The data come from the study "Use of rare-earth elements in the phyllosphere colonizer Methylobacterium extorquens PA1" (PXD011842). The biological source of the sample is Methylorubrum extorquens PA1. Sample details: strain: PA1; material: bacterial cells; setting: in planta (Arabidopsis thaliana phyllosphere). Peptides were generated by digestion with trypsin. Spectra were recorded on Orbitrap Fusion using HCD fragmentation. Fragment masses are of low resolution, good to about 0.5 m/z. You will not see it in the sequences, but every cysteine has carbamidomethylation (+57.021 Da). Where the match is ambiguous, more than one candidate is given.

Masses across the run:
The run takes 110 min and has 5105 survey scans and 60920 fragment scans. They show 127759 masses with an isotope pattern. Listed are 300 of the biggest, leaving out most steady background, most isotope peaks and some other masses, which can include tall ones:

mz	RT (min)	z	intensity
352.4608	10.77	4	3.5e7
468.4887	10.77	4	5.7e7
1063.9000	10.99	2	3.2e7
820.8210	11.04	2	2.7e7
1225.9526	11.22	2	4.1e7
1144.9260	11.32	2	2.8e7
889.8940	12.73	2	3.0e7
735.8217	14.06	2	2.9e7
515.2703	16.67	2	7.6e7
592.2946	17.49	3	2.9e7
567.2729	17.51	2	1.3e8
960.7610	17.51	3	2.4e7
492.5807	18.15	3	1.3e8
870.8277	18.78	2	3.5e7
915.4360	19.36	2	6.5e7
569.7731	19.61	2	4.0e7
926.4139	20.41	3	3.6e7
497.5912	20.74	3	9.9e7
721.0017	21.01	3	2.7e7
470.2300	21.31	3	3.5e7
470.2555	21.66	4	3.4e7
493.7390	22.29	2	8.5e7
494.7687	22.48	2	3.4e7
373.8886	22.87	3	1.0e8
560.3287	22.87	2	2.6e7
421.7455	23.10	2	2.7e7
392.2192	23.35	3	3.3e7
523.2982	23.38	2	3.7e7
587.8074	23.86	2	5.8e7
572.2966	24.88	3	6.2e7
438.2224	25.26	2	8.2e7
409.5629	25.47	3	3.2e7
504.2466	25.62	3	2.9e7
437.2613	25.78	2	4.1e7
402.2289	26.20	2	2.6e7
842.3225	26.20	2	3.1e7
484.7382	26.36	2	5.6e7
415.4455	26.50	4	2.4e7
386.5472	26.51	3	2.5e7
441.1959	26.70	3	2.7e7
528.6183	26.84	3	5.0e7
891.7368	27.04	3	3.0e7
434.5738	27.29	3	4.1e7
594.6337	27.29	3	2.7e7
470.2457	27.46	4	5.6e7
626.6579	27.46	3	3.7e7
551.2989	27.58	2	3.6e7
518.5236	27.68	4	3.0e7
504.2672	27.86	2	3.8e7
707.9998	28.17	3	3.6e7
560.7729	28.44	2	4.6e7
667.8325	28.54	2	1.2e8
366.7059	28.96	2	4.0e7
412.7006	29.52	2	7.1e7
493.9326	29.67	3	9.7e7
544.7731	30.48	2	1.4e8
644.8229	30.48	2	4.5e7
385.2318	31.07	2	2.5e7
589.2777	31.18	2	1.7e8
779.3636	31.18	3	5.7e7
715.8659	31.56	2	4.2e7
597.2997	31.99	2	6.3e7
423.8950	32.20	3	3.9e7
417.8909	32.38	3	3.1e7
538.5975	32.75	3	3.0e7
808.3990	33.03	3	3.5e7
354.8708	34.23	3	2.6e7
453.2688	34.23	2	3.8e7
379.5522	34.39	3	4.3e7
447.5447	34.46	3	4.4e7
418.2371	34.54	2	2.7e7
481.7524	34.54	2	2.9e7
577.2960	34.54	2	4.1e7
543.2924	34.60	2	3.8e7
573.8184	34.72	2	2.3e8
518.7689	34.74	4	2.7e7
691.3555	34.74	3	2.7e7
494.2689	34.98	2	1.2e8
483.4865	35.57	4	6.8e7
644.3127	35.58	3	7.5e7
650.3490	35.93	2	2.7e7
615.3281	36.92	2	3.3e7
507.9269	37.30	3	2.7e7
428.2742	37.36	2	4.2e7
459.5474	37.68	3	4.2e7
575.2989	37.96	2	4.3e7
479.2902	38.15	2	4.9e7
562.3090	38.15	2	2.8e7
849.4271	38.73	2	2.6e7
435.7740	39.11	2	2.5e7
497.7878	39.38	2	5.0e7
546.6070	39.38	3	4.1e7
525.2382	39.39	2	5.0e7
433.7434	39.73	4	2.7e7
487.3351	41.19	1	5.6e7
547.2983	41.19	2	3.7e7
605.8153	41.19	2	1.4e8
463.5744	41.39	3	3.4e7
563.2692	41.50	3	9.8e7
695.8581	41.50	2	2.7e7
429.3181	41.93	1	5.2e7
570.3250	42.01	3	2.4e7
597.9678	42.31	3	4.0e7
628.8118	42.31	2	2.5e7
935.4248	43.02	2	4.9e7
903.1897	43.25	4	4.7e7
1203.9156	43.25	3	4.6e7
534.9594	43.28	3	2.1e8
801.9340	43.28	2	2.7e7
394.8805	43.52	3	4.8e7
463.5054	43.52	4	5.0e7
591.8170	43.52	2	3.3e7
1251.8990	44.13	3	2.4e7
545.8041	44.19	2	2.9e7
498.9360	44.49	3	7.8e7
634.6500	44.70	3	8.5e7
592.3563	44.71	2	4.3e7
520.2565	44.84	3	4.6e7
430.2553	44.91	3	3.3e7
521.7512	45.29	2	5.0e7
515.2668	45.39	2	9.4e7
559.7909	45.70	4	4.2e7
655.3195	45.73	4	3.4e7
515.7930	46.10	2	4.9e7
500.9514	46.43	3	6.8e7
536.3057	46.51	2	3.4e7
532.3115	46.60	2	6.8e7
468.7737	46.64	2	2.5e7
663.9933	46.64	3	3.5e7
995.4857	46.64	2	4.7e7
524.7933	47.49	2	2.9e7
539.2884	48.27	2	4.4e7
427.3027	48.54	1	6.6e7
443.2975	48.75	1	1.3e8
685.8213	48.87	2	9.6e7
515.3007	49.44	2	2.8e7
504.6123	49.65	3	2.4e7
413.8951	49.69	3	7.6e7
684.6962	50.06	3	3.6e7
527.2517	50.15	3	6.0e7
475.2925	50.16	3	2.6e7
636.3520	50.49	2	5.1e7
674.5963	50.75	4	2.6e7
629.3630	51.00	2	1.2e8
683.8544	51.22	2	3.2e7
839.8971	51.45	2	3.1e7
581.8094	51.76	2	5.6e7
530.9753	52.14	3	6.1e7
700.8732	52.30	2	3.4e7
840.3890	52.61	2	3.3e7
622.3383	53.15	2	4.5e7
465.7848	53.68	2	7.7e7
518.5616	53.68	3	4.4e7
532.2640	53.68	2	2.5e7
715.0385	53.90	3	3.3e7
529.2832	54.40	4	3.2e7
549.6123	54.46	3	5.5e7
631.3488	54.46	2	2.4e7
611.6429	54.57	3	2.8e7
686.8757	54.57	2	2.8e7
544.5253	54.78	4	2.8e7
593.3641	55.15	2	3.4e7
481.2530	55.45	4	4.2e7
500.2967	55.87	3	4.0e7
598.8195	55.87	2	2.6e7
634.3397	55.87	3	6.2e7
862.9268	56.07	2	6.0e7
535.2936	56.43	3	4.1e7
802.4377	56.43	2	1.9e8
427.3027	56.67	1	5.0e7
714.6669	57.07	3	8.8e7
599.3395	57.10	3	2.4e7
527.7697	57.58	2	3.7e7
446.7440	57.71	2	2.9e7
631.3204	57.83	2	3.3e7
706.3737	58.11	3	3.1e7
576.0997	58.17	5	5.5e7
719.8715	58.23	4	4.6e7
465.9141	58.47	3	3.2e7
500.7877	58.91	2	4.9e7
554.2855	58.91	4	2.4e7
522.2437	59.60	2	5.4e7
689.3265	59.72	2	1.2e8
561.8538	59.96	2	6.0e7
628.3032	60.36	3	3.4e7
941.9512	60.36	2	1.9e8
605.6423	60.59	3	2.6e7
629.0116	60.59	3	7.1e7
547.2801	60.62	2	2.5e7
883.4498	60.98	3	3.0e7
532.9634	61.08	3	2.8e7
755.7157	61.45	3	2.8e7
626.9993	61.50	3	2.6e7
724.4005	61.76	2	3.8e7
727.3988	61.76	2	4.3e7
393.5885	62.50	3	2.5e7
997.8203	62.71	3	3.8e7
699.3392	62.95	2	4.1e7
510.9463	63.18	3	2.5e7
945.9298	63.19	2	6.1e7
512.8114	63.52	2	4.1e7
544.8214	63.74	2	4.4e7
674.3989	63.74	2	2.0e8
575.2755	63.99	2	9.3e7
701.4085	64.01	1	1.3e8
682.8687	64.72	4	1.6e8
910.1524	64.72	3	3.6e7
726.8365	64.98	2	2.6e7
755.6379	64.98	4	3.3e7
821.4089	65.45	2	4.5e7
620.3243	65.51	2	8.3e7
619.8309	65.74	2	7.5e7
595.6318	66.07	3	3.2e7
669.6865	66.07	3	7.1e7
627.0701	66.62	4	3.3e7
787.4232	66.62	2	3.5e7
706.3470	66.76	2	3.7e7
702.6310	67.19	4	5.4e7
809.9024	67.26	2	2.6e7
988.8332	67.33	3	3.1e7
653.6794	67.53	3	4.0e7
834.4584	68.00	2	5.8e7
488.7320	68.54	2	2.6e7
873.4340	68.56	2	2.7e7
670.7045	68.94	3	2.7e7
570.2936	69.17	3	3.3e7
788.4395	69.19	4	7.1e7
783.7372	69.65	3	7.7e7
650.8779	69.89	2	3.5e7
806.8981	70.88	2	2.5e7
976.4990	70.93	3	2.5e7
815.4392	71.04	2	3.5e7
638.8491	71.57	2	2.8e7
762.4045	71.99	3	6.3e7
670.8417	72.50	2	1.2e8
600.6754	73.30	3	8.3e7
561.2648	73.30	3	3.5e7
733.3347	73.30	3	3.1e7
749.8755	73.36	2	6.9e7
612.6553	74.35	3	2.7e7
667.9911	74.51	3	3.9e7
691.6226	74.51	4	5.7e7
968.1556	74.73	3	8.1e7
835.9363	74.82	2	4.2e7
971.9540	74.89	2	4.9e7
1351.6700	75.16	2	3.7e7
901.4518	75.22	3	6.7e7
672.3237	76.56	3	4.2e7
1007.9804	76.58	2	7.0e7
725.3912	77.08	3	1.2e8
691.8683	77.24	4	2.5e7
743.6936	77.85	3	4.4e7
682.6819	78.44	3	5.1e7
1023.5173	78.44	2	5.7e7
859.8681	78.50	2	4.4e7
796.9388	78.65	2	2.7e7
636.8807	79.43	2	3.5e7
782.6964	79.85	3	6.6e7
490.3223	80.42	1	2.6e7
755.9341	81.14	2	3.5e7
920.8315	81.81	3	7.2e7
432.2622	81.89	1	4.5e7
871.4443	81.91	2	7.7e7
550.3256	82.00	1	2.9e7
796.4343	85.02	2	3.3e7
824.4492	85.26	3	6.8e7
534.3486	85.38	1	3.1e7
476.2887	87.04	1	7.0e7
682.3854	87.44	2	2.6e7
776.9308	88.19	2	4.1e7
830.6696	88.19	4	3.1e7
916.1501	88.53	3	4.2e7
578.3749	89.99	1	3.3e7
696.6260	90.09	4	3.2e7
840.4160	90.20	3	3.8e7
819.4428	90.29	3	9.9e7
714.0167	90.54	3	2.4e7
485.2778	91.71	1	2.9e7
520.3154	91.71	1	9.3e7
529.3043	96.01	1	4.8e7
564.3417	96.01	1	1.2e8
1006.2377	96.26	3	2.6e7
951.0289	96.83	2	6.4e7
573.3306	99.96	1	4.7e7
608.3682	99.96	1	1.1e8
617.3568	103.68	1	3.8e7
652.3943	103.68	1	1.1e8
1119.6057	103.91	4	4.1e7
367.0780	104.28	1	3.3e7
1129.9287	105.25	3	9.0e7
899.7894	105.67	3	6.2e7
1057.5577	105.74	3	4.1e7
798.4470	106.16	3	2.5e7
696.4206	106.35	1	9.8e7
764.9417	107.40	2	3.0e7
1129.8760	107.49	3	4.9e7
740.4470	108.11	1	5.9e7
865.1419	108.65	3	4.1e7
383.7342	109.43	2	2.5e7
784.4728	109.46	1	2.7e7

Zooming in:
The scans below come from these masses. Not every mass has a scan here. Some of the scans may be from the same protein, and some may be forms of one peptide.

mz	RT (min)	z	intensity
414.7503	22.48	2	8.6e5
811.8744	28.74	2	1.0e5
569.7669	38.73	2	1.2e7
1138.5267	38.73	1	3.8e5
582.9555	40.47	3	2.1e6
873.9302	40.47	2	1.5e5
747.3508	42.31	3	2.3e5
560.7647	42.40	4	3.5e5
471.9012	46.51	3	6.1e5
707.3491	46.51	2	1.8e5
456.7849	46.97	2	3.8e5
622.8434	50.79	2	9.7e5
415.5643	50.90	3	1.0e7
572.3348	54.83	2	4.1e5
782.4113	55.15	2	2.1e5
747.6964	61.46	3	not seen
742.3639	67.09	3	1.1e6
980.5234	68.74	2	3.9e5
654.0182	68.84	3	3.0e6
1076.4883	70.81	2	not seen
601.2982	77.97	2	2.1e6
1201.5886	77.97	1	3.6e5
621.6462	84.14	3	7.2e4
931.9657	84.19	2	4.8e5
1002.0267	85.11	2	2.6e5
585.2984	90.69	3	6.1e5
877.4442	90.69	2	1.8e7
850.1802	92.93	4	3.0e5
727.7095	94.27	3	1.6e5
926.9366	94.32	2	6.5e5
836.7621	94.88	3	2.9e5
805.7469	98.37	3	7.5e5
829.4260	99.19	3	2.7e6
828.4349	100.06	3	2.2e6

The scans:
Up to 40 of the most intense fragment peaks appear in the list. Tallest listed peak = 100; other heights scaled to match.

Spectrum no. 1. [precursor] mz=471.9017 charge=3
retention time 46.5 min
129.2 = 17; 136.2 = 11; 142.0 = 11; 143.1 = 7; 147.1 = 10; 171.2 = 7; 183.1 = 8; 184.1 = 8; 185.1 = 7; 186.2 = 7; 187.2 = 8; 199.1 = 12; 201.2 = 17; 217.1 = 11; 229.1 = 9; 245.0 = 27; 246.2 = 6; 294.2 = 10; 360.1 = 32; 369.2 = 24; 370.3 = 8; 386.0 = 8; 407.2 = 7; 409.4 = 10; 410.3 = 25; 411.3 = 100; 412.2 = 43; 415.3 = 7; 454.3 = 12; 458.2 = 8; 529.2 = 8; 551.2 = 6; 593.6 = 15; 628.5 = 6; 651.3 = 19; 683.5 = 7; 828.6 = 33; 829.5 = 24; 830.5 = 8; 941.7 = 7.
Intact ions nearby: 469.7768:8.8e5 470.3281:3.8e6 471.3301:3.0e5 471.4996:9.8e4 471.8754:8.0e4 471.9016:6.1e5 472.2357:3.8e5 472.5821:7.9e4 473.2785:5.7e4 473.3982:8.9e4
Peak assignments:
mz,ion
147.1,y1 +K
294.2,y2 +F
551.2,y4 +EK
828.6,y7 +GGY
941.7,y8 +L
529.2,y9 2+ +D
593.6,y10 2+ +E
651.3,y11 2+ +D
229.1,b2 +ID
129.2,y1-H2O
201.2,a2
136.2,immonium Y
Possible sequences:
- IDEDLGGYEKFK [high]

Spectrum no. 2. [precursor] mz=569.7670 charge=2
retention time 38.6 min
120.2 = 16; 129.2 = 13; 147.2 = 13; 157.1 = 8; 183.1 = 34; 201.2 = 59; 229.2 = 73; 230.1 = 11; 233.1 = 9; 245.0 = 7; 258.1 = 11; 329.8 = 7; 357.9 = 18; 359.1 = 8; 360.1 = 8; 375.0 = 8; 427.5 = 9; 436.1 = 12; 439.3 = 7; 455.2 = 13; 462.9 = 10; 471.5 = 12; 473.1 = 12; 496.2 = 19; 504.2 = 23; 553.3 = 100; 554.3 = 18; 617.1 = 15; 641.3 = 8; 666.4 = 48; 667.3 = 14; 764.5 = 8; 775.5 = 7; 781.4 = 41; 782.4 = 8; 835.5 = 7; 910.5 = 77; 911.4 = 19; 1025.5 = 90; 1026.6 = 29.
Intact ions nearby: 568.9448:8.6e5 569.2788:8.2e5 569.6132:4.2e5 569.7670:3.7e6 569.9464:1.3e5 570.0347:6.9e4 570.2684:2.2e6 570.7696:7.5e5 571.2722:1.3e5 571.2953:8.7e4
Against scan 1, this peptide measures about 275.16 Da lighter. Shared peaks include that scan's b2 and y1. Shifted by that mass: scan 1's y7 to 553.3 (y5 here), y8 to 666.4 (y6 here).
Peak assignments:
mz,ion
147.2,y1 +K
439.3,y3 +YE
496.2,y4 +G
553.3,y5 +G
666.4,y6 +L
781.4,y7 +D
910.5,y8 +E
1025.5,y9 +D
229.2,b2 +ID
473.1,b4 +ED
258.1,y2-H2O
764.5,y7-NH3
504.2,y9-H2O 2+
455.2,b4-H2O
201.2,a2
835.5,a8
554.3,y5 iso1
667.3,y6 iso1
782.4,y7 iso1
911.4,y8 iso1
1026.6,y9 iso1
Possible sequences:
- IDEDLGGYEK [high]

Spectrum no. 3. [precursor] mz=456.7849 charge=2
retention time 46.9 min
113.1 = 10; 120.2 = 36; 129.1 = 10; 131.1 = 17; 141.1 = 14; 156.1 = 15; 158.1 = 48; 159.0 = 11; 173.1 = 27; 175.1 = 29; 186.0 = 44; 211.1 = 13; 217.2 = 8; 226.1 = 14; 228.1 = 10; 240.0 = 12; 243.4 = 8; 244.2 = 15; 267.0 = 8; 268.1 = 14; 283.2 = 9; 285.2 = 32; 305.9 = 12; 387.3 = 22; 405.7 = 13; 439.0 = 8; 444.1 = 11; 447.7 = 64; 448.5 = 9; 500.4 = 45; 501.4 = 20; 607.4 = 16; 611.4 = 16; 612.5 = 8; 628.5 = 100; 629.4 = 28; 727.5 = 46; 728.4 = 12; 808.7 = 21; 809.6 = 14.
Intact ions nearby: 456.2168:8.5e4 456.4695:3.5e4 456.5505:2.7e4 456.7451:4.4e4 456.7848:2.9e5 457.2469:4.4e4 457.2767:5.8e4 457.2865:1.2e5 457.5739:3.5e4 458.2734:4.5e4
Peak assignments:
mz,ion
175.1,y1 +R
387.3,y3 +LV
500.4,y4 +L
628.5,y5 +Q
727.5,y6 +V
186.0,b2 +NA
285.2,b3 +V
268.1,b3-NH3
158.1,a2
611.4,y5-NH3 or a6
447.7,prec-H2O 2+
501.4,y4 iso1
629.4,y5 iso1
728.4,y6 iso1
Possible sequences:
- NAVQLLVR [high]

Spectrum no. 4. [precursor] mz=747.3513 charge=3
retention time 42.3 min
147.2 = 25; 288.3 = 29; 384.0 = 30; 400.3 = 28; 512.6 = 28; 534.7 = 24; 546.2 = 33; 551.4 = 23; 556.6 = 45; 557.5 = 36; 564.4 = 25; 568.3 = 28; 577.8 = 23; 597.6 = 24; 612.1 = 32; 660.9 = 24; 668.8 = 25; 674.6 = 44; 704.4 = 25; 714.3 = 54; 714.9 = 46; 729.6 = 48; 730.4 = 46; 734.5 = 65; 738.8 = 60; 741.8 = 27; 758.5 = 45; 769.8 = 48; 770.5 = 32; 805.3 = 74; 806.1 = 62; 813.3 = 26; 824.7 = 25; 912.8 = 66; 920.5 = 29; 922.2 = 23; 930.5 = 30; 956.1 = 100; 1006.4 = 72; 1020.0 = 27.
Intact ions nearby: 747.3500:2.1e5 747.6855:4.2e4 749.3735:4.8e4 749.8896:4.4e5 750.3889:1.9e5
Peak assignments:
mz,ion
147.2,y1 +K
546.2,y4 +YHV
758.5,y6 +PD
577.8,y9 2+ +EEH
734.5,y11 2+ +WQ
769.8,y12 2+ +A
805.3,y13 2+ +A
912.8,y15 2+ +TL
956.1,y16 2+ +S
1020.0,y17 2+ +Q
568.3,y9-H2O 2+
920.5,b16-H2O 2+
Possible sequences:
- NSQSTLAAWQEEHPDYHVK [high]

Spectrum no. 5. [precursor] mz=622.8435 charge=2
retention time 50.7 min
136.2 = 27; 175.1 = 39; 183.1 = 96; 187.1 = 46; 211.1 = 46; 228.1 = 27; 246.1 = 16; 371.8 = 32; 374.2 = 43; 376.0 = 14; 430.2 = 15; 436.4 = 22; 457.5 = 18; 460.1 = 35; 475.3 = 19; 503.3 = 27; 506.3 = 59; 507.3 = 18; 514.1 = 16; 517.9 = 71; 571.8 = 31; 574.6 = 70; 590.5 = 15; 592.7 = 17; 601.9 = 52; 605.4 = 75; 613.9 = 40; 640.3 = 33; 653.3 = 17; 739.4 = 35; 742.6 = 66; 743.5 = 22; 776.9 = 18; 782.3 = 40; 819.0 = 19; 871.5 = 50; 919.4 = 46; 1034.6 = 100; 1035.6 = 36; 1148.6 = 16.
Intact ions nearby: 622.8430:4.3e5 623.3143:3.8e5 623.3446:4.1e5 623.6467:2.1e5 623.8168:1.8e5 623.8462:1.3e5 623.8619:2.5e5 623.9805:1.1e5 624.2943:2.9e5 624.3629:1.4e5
Peak assignments:
mz,ion
175.1,y1 +R
246.1,y2 +A
506.3,y4 +FL
605.4,y5 +V
742.6,y6 +H
371.8,y6 2+
871.5,y7 +E
436.4,y7 2+
1034.6,y8 +Y
517.9,y8 2+
574.6,y9 2+ +L
211.1,b2 +PL
374.2,b3 +Y
503.3,b4 +E
640.3,b5 +H
739.4,b6 +V
228.1,y2-H2O
183.1,a2
475.3,a4
613.9,prec-H2O 2+
136.2,immonium Y
507.3,y4 iso1
743.5,y6 iso1
1035.6,y8 iso1
Possible sequences:
- PLYEHVFLAR [high]

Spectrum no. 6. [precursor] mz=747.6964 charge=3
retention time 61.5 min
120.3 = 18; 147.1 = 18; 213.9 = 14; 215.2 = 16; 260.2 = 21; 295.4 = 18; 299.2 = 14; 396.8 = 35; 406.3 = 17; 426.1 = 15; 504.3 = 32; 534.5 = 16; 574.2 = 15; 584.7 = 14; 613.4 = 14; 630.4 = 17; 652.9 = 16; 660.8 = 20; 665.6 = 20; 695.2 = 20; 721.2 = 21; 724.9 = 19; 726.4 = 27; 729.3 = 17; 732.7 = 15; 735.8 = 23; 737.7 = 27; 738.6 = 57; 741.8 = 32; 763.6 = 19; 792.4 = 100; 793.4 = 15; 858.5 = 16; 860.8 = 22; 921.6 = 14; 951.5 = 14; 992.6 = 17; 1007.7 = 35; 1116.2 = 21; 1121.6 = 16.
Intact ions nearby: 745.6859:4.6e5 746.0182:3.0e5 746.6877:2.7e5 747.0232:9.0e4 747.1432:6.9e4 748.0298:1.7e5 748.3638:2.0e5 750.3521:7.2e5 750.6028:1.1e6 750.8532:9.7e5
Peak assignments:
mz,ion
147.1,y1 +K
406.3,y3 +MQ
695.2,y6 +SAM
792.4,y7 +P
396.8,y7 2+
921.6,y8 +E
992.6,y9 +A
1121.6,y10 +E
1007.7,b8
504.3,b8 2+
660.8,b11 2+ +LEA
741.8,prec-H2O 3+
120.3,immonium F
793.4,y7 iso1
Possible sequences:
- FM[Oxidation]TVRVEQLEAEPSAMMQK [high]

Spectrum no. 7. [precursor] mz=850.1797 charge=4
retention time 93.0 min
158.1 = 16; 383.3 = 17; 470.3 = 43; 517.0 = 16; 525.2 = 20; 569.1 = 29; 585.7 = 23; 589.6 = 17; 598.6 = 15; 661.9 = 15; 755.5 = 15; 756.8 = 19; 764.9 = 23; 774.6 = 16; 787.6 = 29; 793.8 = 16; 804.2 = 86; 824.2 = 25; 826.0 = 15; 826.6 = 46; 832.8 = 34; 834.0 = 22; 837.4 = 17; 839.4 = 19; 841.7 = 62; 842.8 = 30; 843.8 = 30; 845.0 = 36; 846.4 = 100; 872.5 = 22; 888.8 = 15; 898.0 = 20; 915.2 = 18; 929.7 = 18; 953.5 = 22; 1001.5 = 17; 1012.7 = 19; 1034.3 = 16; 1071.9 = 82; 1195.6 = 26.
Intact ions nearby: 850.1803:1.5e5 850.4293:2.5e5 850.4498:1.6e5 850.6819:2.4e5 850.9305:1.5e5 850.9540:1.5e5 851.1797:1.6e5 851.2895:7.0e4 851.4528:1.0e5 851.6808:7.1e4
Peak assignments:
mz,ion
383.3,y3 +AHR
525.2,y5 +AA
872.5,y8 +ALY
1195.6,y10 +CY
598.6,y10 2+
1001.5,y26 3+
1071.9,y28 3+ +PN
158.1,a2 or y1-NH3
Possible sequences:
- NAPNESAEVLRDPLLLDNQLCYALYAAAHR [low]

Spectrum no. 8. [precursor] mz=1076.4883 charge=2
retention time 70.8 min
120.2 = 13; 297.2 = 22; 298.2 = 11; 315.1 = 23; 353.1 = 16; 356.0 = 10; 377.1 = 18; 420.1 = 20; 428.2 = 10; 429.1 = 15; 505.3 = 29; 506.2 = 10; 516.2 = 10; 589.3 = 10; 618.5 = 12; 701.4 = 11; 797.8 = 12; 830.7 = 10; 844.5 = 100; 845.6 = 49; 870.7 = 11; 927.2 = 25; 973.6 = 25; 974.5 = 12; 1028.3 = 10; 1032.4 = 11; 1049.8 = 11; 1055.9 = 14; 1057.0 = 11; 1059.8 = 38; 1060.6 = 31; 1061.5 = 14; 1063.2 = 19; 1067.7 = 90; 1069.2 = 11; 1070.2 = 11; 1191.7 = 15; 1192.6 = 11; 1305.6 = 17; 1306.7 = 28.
Peak assignments:
mz,ion
377.1,y3 +AMR
505.3,y4 +Q
618.5,y5 +I
844.5,y7 +PE
973.6,y8 +E
1060.6,y9 +S
1191.7,y10 +M
1305.6,y11 +N
315.1,b3 +QSV
297.2,b3-H2O
428.2,b4-H2O
429.1,b4-NH3
589.3,b5-NH3
1067.7,prec-H2O 2+
506.2,y4 iso1
845.6,y7 iso1
974.5,y8 iso1
1061.5,y9 iso1
1192.6,y10 iso1
Possible sequences:
- QSVMCQLNMSEPEIQAMR [high]

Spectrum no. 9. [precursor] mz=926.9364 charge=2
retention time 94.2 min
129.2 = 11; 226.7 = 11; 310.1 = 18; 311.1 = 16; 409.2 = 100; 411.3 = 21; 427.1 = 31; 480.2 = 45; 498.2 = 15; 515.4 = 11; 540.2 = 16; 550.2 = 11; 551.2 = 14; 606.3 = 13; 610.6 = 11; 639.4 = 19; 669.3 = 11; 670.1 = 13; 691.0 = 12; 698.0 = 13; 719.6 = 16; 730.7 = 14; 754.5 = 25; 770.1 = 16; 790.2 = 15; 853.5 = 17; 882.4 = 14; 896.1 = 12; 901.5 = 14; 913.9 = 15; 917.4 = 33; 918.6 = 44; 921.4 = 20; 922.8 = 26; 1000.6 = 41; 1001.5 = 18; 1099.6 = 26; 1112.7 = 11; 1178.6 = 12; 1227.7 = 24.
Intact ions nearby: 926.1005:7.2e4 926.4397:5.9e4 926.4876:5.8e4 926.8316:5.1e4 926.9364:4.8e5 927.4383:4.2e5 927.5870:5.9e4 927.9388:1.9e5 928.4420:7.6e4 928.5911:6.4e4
Peak assignments:
mz,ion
310.1,y2 +YK
411.3,y3 +T
540.2,y4 +E
639.4,y5 +V
1000.6,y8 +ETM
1099.6,y9 +V
1227.7,y10 +Q
427.1,b4
498.2,b5 +A
754.5,b7 +QQ
853.5,b8 +V
129.2,y1-H2O
409.2,b4-H2O
480.2,b5-H2O
1001.5,y8 iso1
Possible sequences:
- [Gln->pyro-Glu]-QDVTAQQVETMVETYK [high]

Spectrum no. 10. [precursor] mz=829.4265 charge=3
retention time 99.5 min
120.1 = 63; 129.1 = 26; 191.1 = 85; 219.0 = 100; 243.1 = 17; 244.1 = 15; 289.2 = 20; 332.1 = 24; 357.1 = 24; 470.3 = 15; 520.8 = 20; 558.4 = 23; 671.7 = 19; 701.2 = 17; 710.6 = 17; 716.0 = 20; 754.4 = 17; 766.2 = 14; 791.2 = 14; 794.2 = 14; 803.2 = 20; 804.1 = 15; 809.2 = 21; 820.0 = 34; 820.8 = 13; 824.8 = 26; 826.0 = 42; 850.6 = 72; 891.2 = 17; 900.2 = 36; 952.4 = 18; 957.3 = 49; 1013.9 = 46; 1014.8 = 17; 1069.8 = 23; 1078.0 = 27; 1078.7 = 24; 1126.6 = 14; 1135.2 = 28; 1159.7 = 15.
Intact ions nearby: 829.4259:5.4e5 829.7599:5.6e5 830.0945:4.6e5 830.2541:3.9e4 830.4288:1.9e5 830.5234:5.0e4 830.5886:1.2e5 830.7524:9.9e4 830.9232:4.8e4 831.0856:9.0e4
Peak assignments:
mz,ion
289.2,y3 +AKA
850.6,y14 2+
900.2,y15 2+ +V
1013.9,y17 2+ +NL
1078.0,y18 2+ +E
219.0,b2 +AF
332.1,b3 +I
1135.2,b19 2+
191.1,a2
120.1,immonium F
Possible sequences:
- AFIENLVNWEYVEKLYGEAKA [fairly high]

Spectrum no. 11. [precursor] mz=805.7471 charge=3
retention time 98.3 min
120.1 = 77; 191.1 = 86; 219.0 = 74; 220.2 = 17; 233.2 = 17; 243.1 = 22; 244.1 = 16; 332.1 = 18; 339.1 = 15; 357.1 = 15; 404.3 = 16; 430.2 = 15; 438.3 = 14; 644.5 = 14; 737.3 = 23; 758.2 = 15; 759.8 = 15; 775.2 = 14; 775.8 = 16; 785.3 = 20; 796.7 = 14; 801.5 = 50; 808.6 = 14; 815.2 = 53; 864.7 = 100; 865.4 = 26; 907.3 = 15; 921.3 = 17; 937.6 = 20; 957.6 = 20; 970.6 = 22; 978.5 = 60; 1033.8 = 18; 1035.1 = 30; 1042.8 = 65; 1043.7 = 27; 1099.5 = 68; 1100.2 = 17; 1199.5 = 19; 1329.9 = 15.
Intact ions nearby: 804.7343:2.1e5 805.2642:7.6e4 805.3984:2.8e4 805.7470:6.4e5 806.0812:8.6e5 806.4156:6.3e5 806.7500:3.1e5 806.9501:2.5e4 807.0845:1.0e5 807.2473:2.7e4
Compared with scan 10, the neutral mass is about 71.04 Da lighter. Shared peaks include scan 10's b2 and b3. Shifted by that mass, divided by the ion's charge: that scan's y14 2+ to 815.2 (y13 2+ here), y15 2+ to 864.7 (y14 2+ here), y18 2+ to 1042.8 (y17 2+ here).
Peak assignments:
mz,ion
404.3,y4
808.6,y7 +KLY
937.6,y8 +E
1199.5,y10 +YV
758.2,y12 2+ +WE
815.2,y13 2+ +N
864.7,y14 2+ +V
921.3,y15 2+ +L
1042.8,y17 2+ +EN
219.0,b2 +AF
332.1,b3 +I
1035.1,b17 2+
191.1,a2
1099.5,b18 2+ or y18 2+
120.1,immonium F
Possible sequences:
- AFIENLVNWEYVEKLYGEAK [high]

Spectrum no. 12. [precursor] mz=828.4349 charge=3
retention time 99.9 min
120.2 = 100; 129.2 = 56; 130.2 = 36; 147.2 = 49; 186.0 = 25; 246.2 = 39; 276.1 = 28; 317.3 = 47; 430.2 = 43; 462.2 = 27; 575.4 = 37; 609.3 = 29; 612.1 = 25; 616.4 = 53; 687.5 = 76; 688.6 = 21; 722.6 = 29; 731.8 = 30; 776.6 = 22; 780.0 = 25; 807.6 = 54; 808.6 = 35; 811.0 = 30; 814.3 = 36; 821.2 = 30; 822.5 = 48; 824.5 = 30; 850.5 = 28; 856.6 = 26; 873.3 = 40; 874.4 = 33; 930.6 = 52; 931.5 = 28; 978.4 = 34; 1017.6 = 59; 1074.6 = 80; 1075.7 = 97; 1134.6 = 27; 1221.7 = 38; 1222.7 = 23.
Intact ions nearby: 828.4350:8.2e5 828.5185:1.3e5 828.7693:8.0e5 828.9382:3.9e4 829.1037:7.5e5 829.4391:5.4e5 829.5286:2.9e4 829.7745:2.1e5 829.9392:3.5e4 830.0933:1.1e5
Peak assignments:
mz,ion
147.2,y1 +K
246.2,y2 +V
317.3,y3 +A
430.2,y4 +L
616.4,y5 +W
687.5,y6 +A
930.6,y8 +GW
1017.6,y9 +S
1074.6,y10 +G
1221.7,y11 +F
276.1,b2 +FK
462.2,b4 +AD
609.3,b5 +F
850.5,b7 +IQ
978.4,b9 +AG
1134.6,b11 +VG
129.2,y1-H2O
856.6,y7-NH3
822.5,prec-H2O 3+
120.2,immonium F
688.6,y6 iso1
931.5,y8 iso1
1222.7,y11 iso1
Possible sequences:
- FKADFIQAGVGQFGSGWAWLAVK [high]

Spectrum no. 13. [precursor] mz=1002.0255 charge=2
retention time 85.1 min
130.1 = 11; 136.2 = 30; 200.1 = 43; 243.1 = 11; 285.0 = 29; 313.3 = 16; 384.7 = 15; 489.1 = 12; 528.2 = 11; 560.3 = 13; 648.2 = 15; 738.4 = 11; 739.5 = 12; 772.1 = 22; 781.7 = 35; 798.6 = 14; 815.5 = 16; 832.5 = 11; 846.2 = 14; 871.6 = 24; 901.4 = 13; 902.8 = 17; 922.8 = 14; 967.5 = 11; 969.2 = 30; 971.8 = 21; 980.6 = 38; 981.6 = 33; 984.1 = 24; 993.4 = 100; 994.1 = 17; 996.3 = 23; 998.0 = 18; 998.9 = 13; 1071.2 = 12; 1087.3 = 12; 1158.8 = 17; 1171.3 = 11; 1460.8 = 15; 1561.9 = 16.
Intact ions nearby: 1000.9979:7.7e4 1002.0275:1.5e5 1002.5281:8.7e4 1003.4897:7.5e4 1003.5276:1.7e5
Peak assignments:
mz,ion
1460.8,y14
1561.9,y15 +T
781.7,y15 2+
846.2,y16 2+ +E
902.8,y17 2+ +I
200.1,b2 +[Carbamyl]-GV
313.3,b3 +I
815.5,b9
130.1,y1-NH3
993.4,prec-H2O 2+
Possible sequences:
- [Carbamyl]-GVIETGGGTIEKIESWGVK [very low]

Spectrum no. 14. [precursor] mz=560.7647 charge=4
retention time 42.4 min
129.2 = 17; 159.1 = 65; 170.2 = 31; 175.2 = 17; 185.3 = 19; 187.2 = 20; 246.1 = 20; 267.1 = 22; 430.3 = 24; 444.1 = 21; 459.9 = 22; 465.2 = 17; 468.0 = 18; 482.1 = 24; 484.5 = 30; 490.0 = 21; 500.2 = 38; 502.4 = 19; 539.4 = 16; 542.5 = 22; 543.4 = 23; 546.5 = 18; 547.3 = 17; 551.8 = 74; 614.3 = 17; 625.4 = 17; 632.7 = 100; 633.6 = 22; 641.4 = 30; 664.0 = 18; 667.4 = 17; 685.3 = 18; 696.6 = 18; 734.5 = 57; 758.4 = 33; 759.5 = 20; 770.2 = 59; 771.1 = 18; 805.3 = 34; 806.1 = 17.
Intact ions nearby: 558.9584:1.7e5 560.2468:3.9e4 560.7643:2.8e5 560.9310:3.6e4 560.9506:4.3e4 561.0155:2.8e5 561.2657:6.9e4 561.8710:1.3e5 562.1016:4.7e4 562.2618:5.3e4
The same neutral mass as scan 4, in a different charge state and at about the same time. Shared peaks include scan 4's y4, y6, y11 2+, y12 2+ and y13 2+.
Peak assignments:
mz,ion
246.1,y2 +VK
546.5,y4 +YH
758.4,y6 +PD
641.4,y10 2+
734.5,y11 2+ +W
770.2,y12 2+ +A
805.3,y13 2+ +A
129.2,y1-H2O
500.2,b5-H2O
614.3,b6-NH3
685.3,b7-NH3
159.1,immonium W
759.5,y6 iso1
Possible sequences:
- NSQSTLAAWQEEHPDYHVK [fairly high]

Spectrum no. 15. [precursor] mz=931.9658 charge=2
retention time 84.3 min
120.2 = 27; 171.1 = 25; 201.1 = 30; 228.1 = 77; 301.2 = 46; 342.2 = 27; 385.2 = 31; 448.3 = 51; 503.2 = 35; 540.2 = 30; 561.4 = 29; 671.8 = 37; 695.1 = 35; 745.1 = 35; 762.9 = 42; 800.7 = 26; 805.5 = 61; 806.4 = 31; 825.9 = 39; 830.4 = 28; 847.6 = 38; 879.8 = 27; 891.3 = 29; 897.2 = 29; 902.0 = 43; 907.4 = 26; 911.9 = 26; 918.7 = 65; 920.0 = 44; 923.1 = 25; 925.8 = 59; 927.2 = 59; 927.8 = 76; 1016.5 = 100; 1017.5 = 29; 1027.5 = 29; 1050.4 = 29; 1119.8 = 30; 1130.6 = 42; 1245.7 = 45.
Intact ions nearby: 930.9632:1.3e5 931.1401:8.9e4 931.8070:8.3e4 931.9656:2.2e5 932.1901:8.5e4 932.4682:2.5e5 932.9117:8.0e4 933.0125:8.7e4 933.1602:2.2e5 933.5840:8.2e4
Peak assignments:
mz,ion
448.3,y3 +CLR
561.4,y4 +L
805.5,y6 +PF
1016.5,y8 +PN
1130.6,y9 +N
1245.7,y10 +D
228.1,b2 +IN
847.6,b7
830.4,b7-NH3
923.1,prec-H2O 2+
120.2,immonium F
806.4,y6 iso1
1017.5,y8 iso1
Possible sequences:
- INLNYDNPNPFLCLR [high]

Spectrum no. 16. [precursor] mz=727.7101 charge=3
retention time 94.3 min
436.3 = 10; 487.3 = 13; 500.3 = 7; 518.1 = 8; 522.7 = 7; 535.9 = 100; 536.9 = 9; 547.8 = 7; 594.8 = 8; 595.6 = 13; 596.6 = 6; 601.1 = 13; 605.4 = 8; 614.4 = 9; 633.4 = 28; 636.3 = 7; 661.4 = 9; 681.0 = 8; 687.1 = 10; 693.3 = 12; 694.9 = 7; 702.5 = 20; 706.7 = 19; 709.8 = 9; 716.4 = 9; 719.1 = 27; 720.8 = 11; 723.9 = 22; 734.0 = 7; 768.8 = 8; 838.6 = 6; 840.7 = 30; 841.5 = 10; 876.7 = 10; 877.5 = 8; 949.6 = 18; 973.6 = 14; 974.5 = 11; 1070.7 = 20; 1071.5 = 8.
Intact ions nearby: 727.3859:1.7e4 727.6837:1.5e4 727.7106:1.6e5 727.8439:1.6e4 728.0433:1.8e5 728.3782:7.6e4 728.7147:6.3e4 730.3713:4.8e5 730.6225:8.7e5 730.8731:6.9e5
Peak assignments:
mz,ion
876.7,y8
973.6,y9 +P
1070.7,y10 +P
535.9,y10 2+
500.3,b4
840.7,b7 +LLN
716.4,y6-H2O
841.5,b7 iso1
974.5,y9 iso1
1071.5,y10 iso1
Possible sequences:
- [Carbamyl]-AHFTLLNISAPPAAVAEMER [low]

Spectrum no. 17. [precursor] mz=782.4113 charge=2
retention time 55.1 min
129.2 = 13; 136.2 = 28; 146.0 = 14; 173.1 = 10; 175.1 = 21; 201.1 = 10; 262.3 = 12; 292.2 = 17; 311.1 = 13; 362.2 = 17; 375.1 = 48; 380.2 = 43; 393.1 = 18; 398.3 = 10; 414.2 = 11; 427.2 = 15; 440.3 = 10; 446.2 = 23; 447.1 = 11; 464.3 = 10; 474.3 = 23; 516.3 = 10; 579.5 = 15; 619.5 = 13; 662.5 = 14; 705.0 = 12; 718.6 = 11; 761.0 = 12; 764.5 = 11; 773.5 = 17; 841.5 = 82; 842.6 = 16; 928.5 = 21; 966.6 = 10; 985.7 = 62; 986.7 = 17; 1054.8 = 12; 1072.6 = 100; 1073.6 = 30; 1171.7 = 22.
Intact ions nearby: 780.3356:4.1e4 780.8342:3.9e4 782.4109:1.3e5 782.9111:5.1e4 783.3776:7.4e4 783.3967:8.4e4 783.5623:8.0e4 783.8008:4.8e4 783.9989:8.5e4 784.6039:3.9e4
Peak assignments:
mz,ion
175.1,y1 +R
262.3,y2 +S
375.1,y3 +L
446.2,y4 +A
841.5,y8
928.5,y9 +S
985.7,y10 +G
1072.6,y11 +S
1171.7,y12 +V
718.6,y14 2+ +YT
129.2,b2 +AG
292.2,b3 +Y
393.1,b4 +T
579.5,b6 +VS
474.3,b5-H2O
464.3,a5
773.5,prec-H2O 2+
136.2,immonium Y
842.6,y8 iso1
986.7,y10 iso1
1073.6,y11 iso1
Possible sequences:
- AGYTVSGSPANLALSR [high]

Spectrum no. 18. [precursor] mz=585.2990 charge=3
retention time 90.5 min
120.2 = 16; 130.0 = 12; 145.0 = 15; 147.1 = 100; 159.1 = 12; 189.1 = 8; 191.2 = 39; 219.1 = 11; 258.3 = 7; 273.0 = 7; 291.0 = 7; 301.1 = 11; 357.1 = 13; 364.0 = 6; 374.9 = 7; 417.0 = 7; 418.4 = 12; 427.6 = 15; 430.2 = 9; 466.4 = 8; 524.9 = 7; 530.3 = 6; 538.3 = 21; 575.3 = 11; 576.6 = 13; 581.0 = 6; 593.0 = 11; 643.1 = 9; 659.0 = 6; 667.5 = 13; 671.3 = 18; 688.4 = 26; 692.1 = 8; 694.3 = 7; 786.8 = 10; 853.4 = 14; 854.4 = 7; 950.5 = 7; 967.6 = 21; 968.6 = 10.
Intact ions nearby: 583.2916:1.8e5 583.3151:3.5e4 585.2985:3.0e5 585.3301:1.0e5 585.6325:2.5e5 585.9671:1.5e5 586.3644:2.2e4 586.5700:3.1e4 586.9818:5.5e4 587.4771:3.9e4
Relative to scan 11, this peptide measures about 661.34 Da lighter. The peaks in common include that scan's b2. Moved by the same mass: that scan's y7 to 147.1 (y1 here), y10 to 538.3 (y4 here).
Peak assignments:
mz,ion
147.1,y1 +K
538.3,y4 +YVE
667.5,y5 +E
853.4,y6 +W
219.1,b2 +AF
575.3,b5 +IEN
688.4,b6 +L
950.5,y7-NH3
524.9,y8-H2O 2+
671.3,b6-NH3
191.2,a2
120.2,immonium F
159.1,immonium W
854.4,y6 iso1
Possible sequences:
- AFIENLVNWEYVEK [high]

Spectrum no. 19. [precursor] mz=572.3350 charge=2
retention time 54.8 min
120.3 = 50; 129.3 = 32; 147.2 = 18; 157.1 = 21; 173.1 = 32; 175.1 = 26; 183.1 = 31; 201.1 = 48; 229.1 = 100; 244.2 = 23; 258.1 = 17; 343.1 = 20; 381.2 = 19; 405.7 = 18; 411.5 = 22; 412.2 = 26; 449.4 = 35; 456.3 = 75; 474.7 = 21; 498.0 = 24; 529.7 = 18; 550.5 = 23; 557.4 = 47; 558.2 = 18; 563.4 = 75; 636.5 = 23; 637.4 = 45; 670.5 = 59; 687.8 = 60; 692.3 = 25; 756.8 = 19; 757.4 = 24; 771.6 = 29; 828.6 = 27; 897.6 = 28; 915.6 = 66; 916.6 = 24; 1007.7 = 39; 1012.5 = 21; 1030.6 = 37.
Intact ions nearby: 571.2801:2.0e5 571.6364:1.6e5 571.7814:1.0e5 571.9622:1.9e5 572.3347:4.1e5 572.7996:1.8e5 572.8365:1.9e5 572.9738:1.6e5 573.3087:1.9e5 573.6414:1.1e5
Peak assignments:
mz,ion
147.2,y1 +K
456.3,y4 +PVL
557.4,y5 +T
670.5,y6 +L
771.6,y7 +T
828.6,y8 +G
915.6,y9 +S
1030.6,y10 +D
229.1,b2 +LD
897.6,y9-H2O
1012.5,y10-H2O
201.1,a2
757.4,a8
563.4,prec-H2O 2+
916.6,y9 iso1
Possible sequences:
- LDSGTLTPVLK [high]

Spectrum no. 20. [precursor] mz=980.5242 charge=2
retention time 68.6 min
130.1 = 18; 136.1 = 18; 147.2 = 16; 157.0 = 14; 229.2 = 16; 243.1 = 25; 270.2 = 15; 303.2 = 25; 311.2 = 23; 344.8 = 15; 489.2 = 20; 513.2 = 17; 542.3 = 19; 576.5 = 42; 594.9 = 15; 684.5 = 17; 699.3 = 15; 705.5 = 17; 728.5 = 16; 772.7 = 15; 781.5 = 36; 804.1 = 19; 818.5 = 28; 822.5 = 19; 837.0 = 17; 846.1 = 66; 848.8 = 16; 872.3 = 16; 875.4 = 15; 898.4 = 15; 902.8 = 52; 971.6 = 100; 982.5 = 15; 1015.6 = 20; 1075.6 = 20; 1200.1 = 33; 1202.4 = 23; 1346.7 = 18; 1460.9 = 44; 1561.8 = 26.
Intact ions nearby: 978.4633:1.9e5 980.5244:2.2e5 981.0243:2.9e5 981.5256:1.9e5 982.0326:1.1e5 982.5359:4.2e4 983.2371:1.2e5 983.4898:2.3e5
Peak assignments:
mz,ion
147.2,y1 +K
303.2,y3 +GV
489.2,y4 +W
576.5,y5 +S
705.5,y6 +E
818.5,y7 +I
1075.6,y9 +EK
594.9,y10 2+ +I
1346.7,y12 +GT
1460.9,y14 +GG
1561.8,y15 +T
781.5,y15 2+
846.1,y16 2+ +E
902.8,y17 2+ +I
157.0,b2 +GV
270.2,b3 +I
130.1,y1-NH3
229.2,y2-NH3
837.0,y16-H2O 2+
971.6,prec-H2O 2+
Possible sequences:
- GVIETGGGTIEKIESWGVK [high]

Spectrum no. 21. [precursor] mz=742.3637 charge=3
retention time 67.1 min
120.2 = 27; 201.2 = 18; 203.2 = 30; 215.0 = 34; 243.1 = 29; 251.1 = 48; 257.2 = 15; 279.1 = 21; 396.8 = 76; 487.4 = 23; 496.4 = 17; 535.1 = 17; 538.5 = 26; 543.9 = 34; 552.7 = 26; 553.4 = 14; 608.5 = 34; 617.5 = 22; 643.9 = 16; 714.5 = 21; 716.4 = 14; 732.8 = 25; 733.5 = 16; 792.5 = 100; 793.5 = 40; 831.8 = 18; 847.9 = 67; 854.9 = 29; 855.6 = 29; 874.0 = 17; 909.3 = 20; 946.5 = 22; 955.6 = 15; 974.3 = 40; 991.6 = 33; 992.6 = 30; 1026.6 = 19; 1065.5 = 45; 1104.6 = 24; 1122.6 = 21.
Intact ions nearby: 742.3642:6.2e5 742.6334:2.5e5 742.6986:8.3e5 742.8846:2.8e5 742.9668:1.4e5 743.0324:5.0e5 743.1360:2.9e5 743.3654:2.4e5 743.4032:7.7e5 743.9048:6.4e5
Compared with scan 6, this peptide measures about 16.00 Da lighter. Recurring here: that scan's y7 and y7 2+. Moved by the same mass, divided by the ion's charge: scan 6's b8 to 991.6, b8 2+ to 496.4.
Peak assignments:
mz,ion
608.5,y5
792.5,y7 +PS
396.8,y7 2+
874.0,y15 2+
974.3,y17 2+ +TV
279.1,b2 +FM
991.6,b8
496.4,b8 2+
1104.6,b9 +L
257.2,y2-H2O
716.4,b6-H2O
543.9,b9-H2O 2+
251.1,a2
617.5,b10 2+ or b5-H2O
643.9,b11-H2O 2+ or y17-H2O 3+
120.2,immonium F
793.5,y7 iso1
Possible sequences:
- FMTVRVEQLEAEPSAMMQK [fairly high]

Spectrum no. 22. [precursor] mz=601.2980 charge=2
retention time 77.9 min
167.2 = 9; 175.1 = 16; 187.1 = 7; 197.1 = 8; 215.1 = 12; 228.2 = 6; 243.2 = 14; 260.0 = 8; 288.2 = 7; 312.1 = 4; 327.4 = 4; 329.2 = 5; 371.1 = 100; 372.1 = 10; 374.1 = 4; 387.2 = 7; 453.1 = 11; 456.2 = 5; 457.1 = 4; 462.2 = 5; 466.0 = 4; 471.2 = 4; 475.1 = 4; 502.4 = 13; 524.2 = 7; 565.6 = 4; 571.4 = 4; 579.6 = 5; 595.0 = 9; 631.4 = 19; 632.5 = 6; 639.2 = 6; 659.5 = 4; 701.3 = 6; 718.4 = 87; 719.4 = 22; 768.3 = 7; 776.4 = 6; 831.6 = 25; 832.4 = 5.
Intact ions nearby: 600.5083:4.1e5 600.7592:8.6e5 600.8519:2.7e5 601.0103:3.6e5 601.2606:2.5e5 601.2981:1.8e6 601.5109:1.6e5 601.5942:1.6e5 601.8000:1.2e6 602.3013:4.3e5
Peak assignments:
mz,ion
175.1,y1 +R
288.2,y2 +L
387.2,y3 +V
502.4,y4 +D
631.4,y5 +E
718.4,y6 +S
831.6,y7 +I
243.2,b2 +[Gln->pyro-Glu]-QM
371.1,b3 +Q
571.4,b5 +IS
701.3,y6-NH3
215.1,a2
456.2,a4
372.1,b3 iso1
632.5,y5 iso1
719.4,y6 iso1
832.4,y7 iso1
Possible sequences:
- [Gln->pyro-Glu]-QMQISEDVLR [high]

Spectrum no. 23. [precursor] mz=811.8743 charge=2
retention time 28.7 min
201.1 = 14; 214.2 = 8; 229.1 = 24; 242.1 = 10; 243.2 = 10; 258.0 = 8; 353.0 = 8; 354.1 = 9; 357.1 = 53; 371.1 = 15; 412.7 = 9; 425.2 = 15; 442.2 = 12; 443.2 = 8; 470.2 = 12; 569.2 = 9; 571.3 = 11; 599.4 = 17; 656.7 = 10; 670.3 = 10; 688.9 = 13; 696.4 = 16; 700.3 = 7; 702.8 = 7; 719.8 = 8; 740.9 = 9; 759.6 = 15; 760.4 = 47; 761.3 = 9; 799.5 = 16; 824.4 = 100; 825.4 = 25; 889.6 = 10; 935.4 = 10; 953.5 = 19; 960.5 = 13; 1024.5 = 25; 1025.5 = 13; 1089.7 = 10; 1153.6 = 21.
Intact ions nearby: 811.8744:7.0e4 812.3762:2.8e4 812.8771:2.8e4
Peak assignments:
mz,ion
569.2,y4
824.4,y7 +PSA
412.7,y7 2+
953.5,y8 +E
1024.5,y9 +A
1153.6,y10 +E
229.1,b2 +VE
357.1,b3 +Q
470.2,b4 +L
599.4,b5 +E
670.3,b6 +A
799.5,b7 +E
258.0,y2-NH3
935.4,y8-H2O
201.1,a2
442.2,a4
571.3,a5
825.4,y7 iso1
1025.5,y9 iso1
Possible sequences:
- VEQLEAEPSAM[Oxidation]M[Oxidation]QK [high]

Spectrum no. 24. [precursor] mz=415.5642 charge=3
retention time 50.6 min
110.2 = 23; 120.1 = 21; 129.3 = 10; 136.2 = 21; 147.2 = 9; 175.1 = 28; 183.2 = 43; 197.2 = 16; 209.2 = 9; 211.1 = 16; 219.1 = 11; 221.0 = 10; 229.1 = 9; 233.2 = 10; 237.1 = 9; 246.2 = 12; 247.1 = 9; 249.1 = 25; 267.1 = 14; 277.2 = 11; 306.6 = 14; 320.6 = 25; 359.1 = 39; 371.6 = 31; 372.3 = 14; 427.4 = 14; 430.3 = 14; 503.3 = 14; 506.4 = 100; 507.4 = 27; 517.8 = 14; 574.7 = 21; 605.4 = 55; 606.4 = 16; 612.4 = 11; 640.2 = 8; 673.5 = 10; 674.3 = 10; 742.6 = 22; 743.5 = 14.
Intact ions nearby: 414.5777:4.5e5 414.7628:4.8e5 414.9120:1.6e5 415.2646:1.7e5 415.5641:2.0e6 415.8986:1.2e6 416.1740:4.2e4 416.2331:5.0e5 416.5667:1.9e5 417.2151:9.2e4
The same neutral mass as scan 5, in a different charge state and at about the same time. Recurring here: scan 5's y1, y2, y4, y5, y6, y6 2+, y8 2+ and y9 2+.
Peak assignments:
mz,ion
175.1,y1 +R
246.2,y2 +A
359.1,y3 +L
506.4,y4 +F
605.4,y5 +V
742.6,y6 +H
371.6,y6 2+
517.8,y8 2+ +YE
574.7,y9 2+ +L
503.3,b4
320.6,b5 2+ +H
183.2,a2
110.2,immonium H
120.1,immonium F
136.2,immonium Y
507.4,y4 iso1
606.4,y5 iso1
Possible sequences:
- PLYEHVFLAR [high]

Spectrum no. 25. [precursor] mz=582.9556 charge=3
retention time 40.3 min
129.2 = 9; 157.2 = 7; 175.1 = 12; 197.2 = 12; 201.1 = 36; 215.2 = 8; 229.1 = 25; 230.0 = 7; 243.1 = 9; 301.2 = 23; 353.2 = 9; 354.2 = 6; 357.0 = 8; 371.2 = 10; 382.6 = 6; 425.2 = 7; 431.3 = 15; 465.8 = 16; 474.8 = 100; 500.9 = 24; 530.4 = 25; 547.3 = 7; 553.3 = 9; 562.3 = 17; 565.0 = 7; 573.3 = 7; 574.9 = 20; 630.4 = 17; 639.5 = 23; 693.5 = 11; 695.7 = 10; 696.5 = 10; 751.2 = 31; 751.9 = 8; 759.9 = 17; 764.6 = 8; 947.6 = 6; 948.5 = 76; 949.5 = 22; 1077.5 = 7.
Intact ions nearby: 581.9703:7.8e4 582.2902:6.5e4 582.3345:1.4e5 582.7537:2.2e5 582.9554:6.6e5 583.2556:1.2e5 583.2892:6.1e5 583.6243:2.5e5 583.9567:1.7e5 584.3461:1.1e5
Against scan 23, the neutral mass is about 124.11 Da heavier. The peaks in common include scan 23's b2 and b3. Moved by the same mass, divided by the ion's charge: that scan's y4 to 693.5 (y5 here), y7 to 948.5 (y8 here), y7 2+ to 474.8 (y8 2+ here), y8 to 1077.5 (y9 here).
Peak assignments:
mz,ion
175.1,y1 +R
431.3,y3 +QK
562.3,y4 +M
693.5,y5 +M
764.6,y6 +A
382.6,y6 2+
948.5,y8 +PS
474.8,y8 2+
1077.5,y9 +E
574.9,y10 2+ +A
639.5,y11 2+ +E
695.7,y12 2+ +L
759.9,y13 2+ +Q
229.1,b2 +VE
357.0,b3 +Q
157.2,y1-H2O
465.8,y8-H2O 2+
530.4,y9-H2O 2+
630.4,y11-H2O 2+
201.1,a2
949.5,y8 iso1
Possible sequences:
- VEQLEAEPSAMMQKR [high]

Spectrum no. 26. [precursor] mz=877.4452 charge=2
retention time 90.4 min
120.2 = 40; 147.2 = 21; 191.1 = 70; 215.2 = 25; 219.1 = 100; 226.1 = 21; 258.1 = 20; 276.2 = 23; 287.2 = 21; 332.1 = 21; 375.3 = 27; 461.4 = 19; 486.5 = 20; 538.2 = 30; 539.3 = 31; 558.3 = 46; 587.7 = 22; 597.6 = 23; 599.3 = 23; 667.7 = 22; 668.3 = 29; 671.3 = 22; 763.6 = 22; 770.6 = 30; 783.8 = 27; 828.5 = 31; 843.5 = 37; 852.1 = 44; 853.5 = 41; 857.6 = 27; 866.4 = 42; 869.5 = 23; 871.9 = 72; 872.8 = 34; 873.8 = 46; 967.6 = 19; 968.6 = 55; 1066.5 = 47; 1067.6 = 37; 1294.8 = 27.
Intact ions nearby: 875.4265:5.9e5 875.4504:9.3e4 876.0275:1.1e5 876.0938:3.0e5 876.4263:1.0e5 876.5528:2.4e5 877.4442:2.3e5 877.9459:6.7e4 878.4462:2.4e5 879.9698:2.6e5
The same neutral mass as scan 18, at another charge and at about the same time. Shared peaks include that scan's b2, y1, y4 and y6.
Peak assignments:
mz,ion
147.2,y1 +K
276.2,y2 +E
375.3,y3 +V
538.2,y4 +Y
853.5,y6 +WE
967.6,y7 +N
1066.5,y8 +V
219.1,b2 +AF
332.1,b3 +I
461.4,b4 +E
258.1,y2-H2O
558.3,b5-NH3
671.3,b6-NH3
191.1,a2
120.2,immonium F
1067.6,y8 iso1
Possible sequences:
- AFIENLVNWEYVEK [high]

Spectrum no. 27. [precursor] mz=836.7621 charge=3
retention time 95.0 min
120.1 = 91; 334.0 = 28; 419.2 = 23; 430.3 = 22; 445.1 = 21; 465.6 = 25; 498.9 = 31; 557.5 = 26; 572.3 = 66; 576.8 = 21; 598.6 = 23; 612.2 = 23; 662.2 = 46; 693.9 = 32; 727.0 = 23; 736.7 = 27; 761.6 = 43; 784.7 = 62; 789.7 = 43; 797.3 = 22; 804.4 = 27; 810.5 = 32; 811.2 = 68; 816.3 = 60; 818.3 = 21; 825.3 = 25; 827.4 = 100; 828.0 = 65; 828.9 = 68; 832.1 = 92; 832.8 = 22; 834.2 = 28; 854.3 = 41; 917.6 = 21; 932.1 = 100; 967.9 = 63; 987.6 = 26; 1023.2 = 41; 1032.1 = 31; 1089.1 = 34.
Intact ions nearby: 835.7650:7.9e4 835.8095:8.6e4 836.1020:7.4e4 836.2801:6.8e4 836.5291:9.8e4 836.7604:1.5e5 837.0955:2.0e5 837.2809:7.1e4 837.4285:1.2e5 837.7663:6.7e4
Peak assignments:
mz,ion
825.3,y15 2+
854.3,y16 2+ +G
932.1,y18 2+ +GV
967.9,y19 2+ +A
334.0,b3 +ADF
797.3,b16 2+
419.2,a4
430.3,y4-NH3 or b9 2+
761.6,y14 2+ or b15 2+
987.6,y9 or b10
120.1,immonium F
Possible sequences:
- ADFIQAGVGQFGSGWAWLAVKDGK [fairly high]

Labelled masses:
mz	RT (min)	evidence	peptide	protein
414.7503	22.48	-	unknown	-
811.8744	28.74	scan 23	VEQLEAEPSAM[Oxidation]M[Oxidation]QK	rpsF
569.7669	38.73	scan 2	IDEDLGGYEK	sodB
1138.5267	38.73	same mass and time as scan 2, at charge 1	IDEDLGGYEK	sodB
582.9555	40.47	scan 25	VEQLEAEPSAMMQKR	rpsF
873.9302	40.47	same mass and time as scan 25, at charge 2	VEQLEAEPSAMMQKR	rpsF
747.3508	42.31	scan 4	NSQSTLAAWQEEHPDYHVK	Uncharacterized protein (A0A2N9ATT1)
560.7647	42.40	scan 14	NSQSTLAAWQEEHPDYHVK	Uncharacterized protein (A0A2N9ATT1)
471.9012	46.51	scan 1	IDEDLGGYEKFK	sodB
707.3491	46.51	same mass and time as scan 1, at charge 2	IDEDLGGYEKFK	sodB
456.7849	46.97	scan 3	NAVQLLVR	valS
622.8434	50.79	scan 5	PLYEHVFLAR	rpsF
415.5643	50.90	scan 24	PLYEHVFLAR	rpsF
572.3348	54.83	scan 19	LDSGTLTPVLK	MarR family transcriptional regulator (A0A1S1PA27)
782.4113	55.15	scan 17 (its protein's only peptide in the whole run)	AGYTVSGSPANLALSR	UPF0229 protein TK0001_3869 (A0A2N9ASX9) (rests on one peptide)
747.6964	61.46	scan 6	FM[Oxidation]TVRVEQLEAEPSAMMQK	rpsF
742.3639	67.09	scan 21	FMTVRVEQLEAEPSAMMQK	rpsF
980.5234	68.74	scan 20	GVIETGGGTIEKIESWGVK	rpsF
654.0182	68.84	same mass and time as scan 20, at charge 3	GVIETGGGTIEKIESWGVK	rpsF
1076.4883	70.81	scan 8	QSVMCQLNMSEPEIQAMR	MarR family transcriptional regulator (A0A1S1PA27)
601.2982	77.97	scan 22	[Gln->pyro-Glu]-QMQISEDVLR	rpsF
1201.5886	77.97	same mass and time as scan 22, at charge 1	[Gln->pyro-Glu]-QMQISEDVLR	rpsF
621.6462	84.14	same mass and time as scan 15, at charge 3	INLNYDNPNPFLCLR	Uncharacterized protein (A0A2N9ATT1)
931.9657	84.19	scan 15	INLNYDNPNPFLCLR	Uncharacterized protein (A0A2N9ATT1)
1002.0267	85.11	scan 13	[Carbamyl]-GVIETGGGTIEKIESWGVK (only a guess)	rpsF, if the peptide is right
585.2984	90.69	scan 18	AFIENLVNWEYVEK	sodB
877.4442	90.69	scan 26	AFIENLVNWEYVEK	sodB
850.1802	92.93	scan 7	NAPNESAEVLRDPLLLDNQLCYALYAAAHR (uncertain)	MarR family transcriptional regulator (A0A1S1PA27), if the peptide is right
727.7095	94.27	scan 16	[Carbamyl]-AHFTLLNISAPPAAVAEMER (only a guess)	rpsF, if the peptide is right
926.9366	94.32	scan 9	[Gln->pyro-Glu]-QDVTAQQVETMVETYK	rpsF
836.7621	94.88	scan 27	ADFIQAGVGQFGSGWAWLAVKDGK	sodB
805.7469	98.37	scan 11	AFIENLVNWEYVEKLYGEAK	sodB
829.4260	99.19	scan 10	AFIENLVNWEYVEKLYGEAKA	sodB
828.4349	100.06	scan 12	FKADFIQAGVGQFGSGWAWLAVK	sodB

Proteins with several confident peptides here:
- Scans 1, 2, 10, 11, 12, 18, 26 and 27: 7 peptides of Superoxide dismutase (sodB, A0A1S1P2J3, Methylorubrum extorquens). These scans cover residues 100-135 and 179-199 of its 199 residues.
- Scans 4, 14 and 15: 2 peptides of Uncharacterized protein (TK0001_4152, A0A2N9ATT1, Methylorubrum extorquens). These scans cover residues 21-54 of its 85 residues.
- Scans 5, 6, 9, 20, 21, 22, 23, 24 and 25: 7 peptides of Small ribosomal subunit protein bS6 (rpsF, A9W8G4, Methylorubrum extorquens). These scans cover residues 2-46 and 78-107 of its 151 residues. Scans 13 and 16 may belong here too.
- Scans 8 and 19: 2 peptides of MarR family transcriptional regulator (BK022_02090, A0A1S1PA27, Methylorubrum extorquens). These scans cover residues 73-83 and 123-140 of its 154 residues. Scan 7 may belong here too.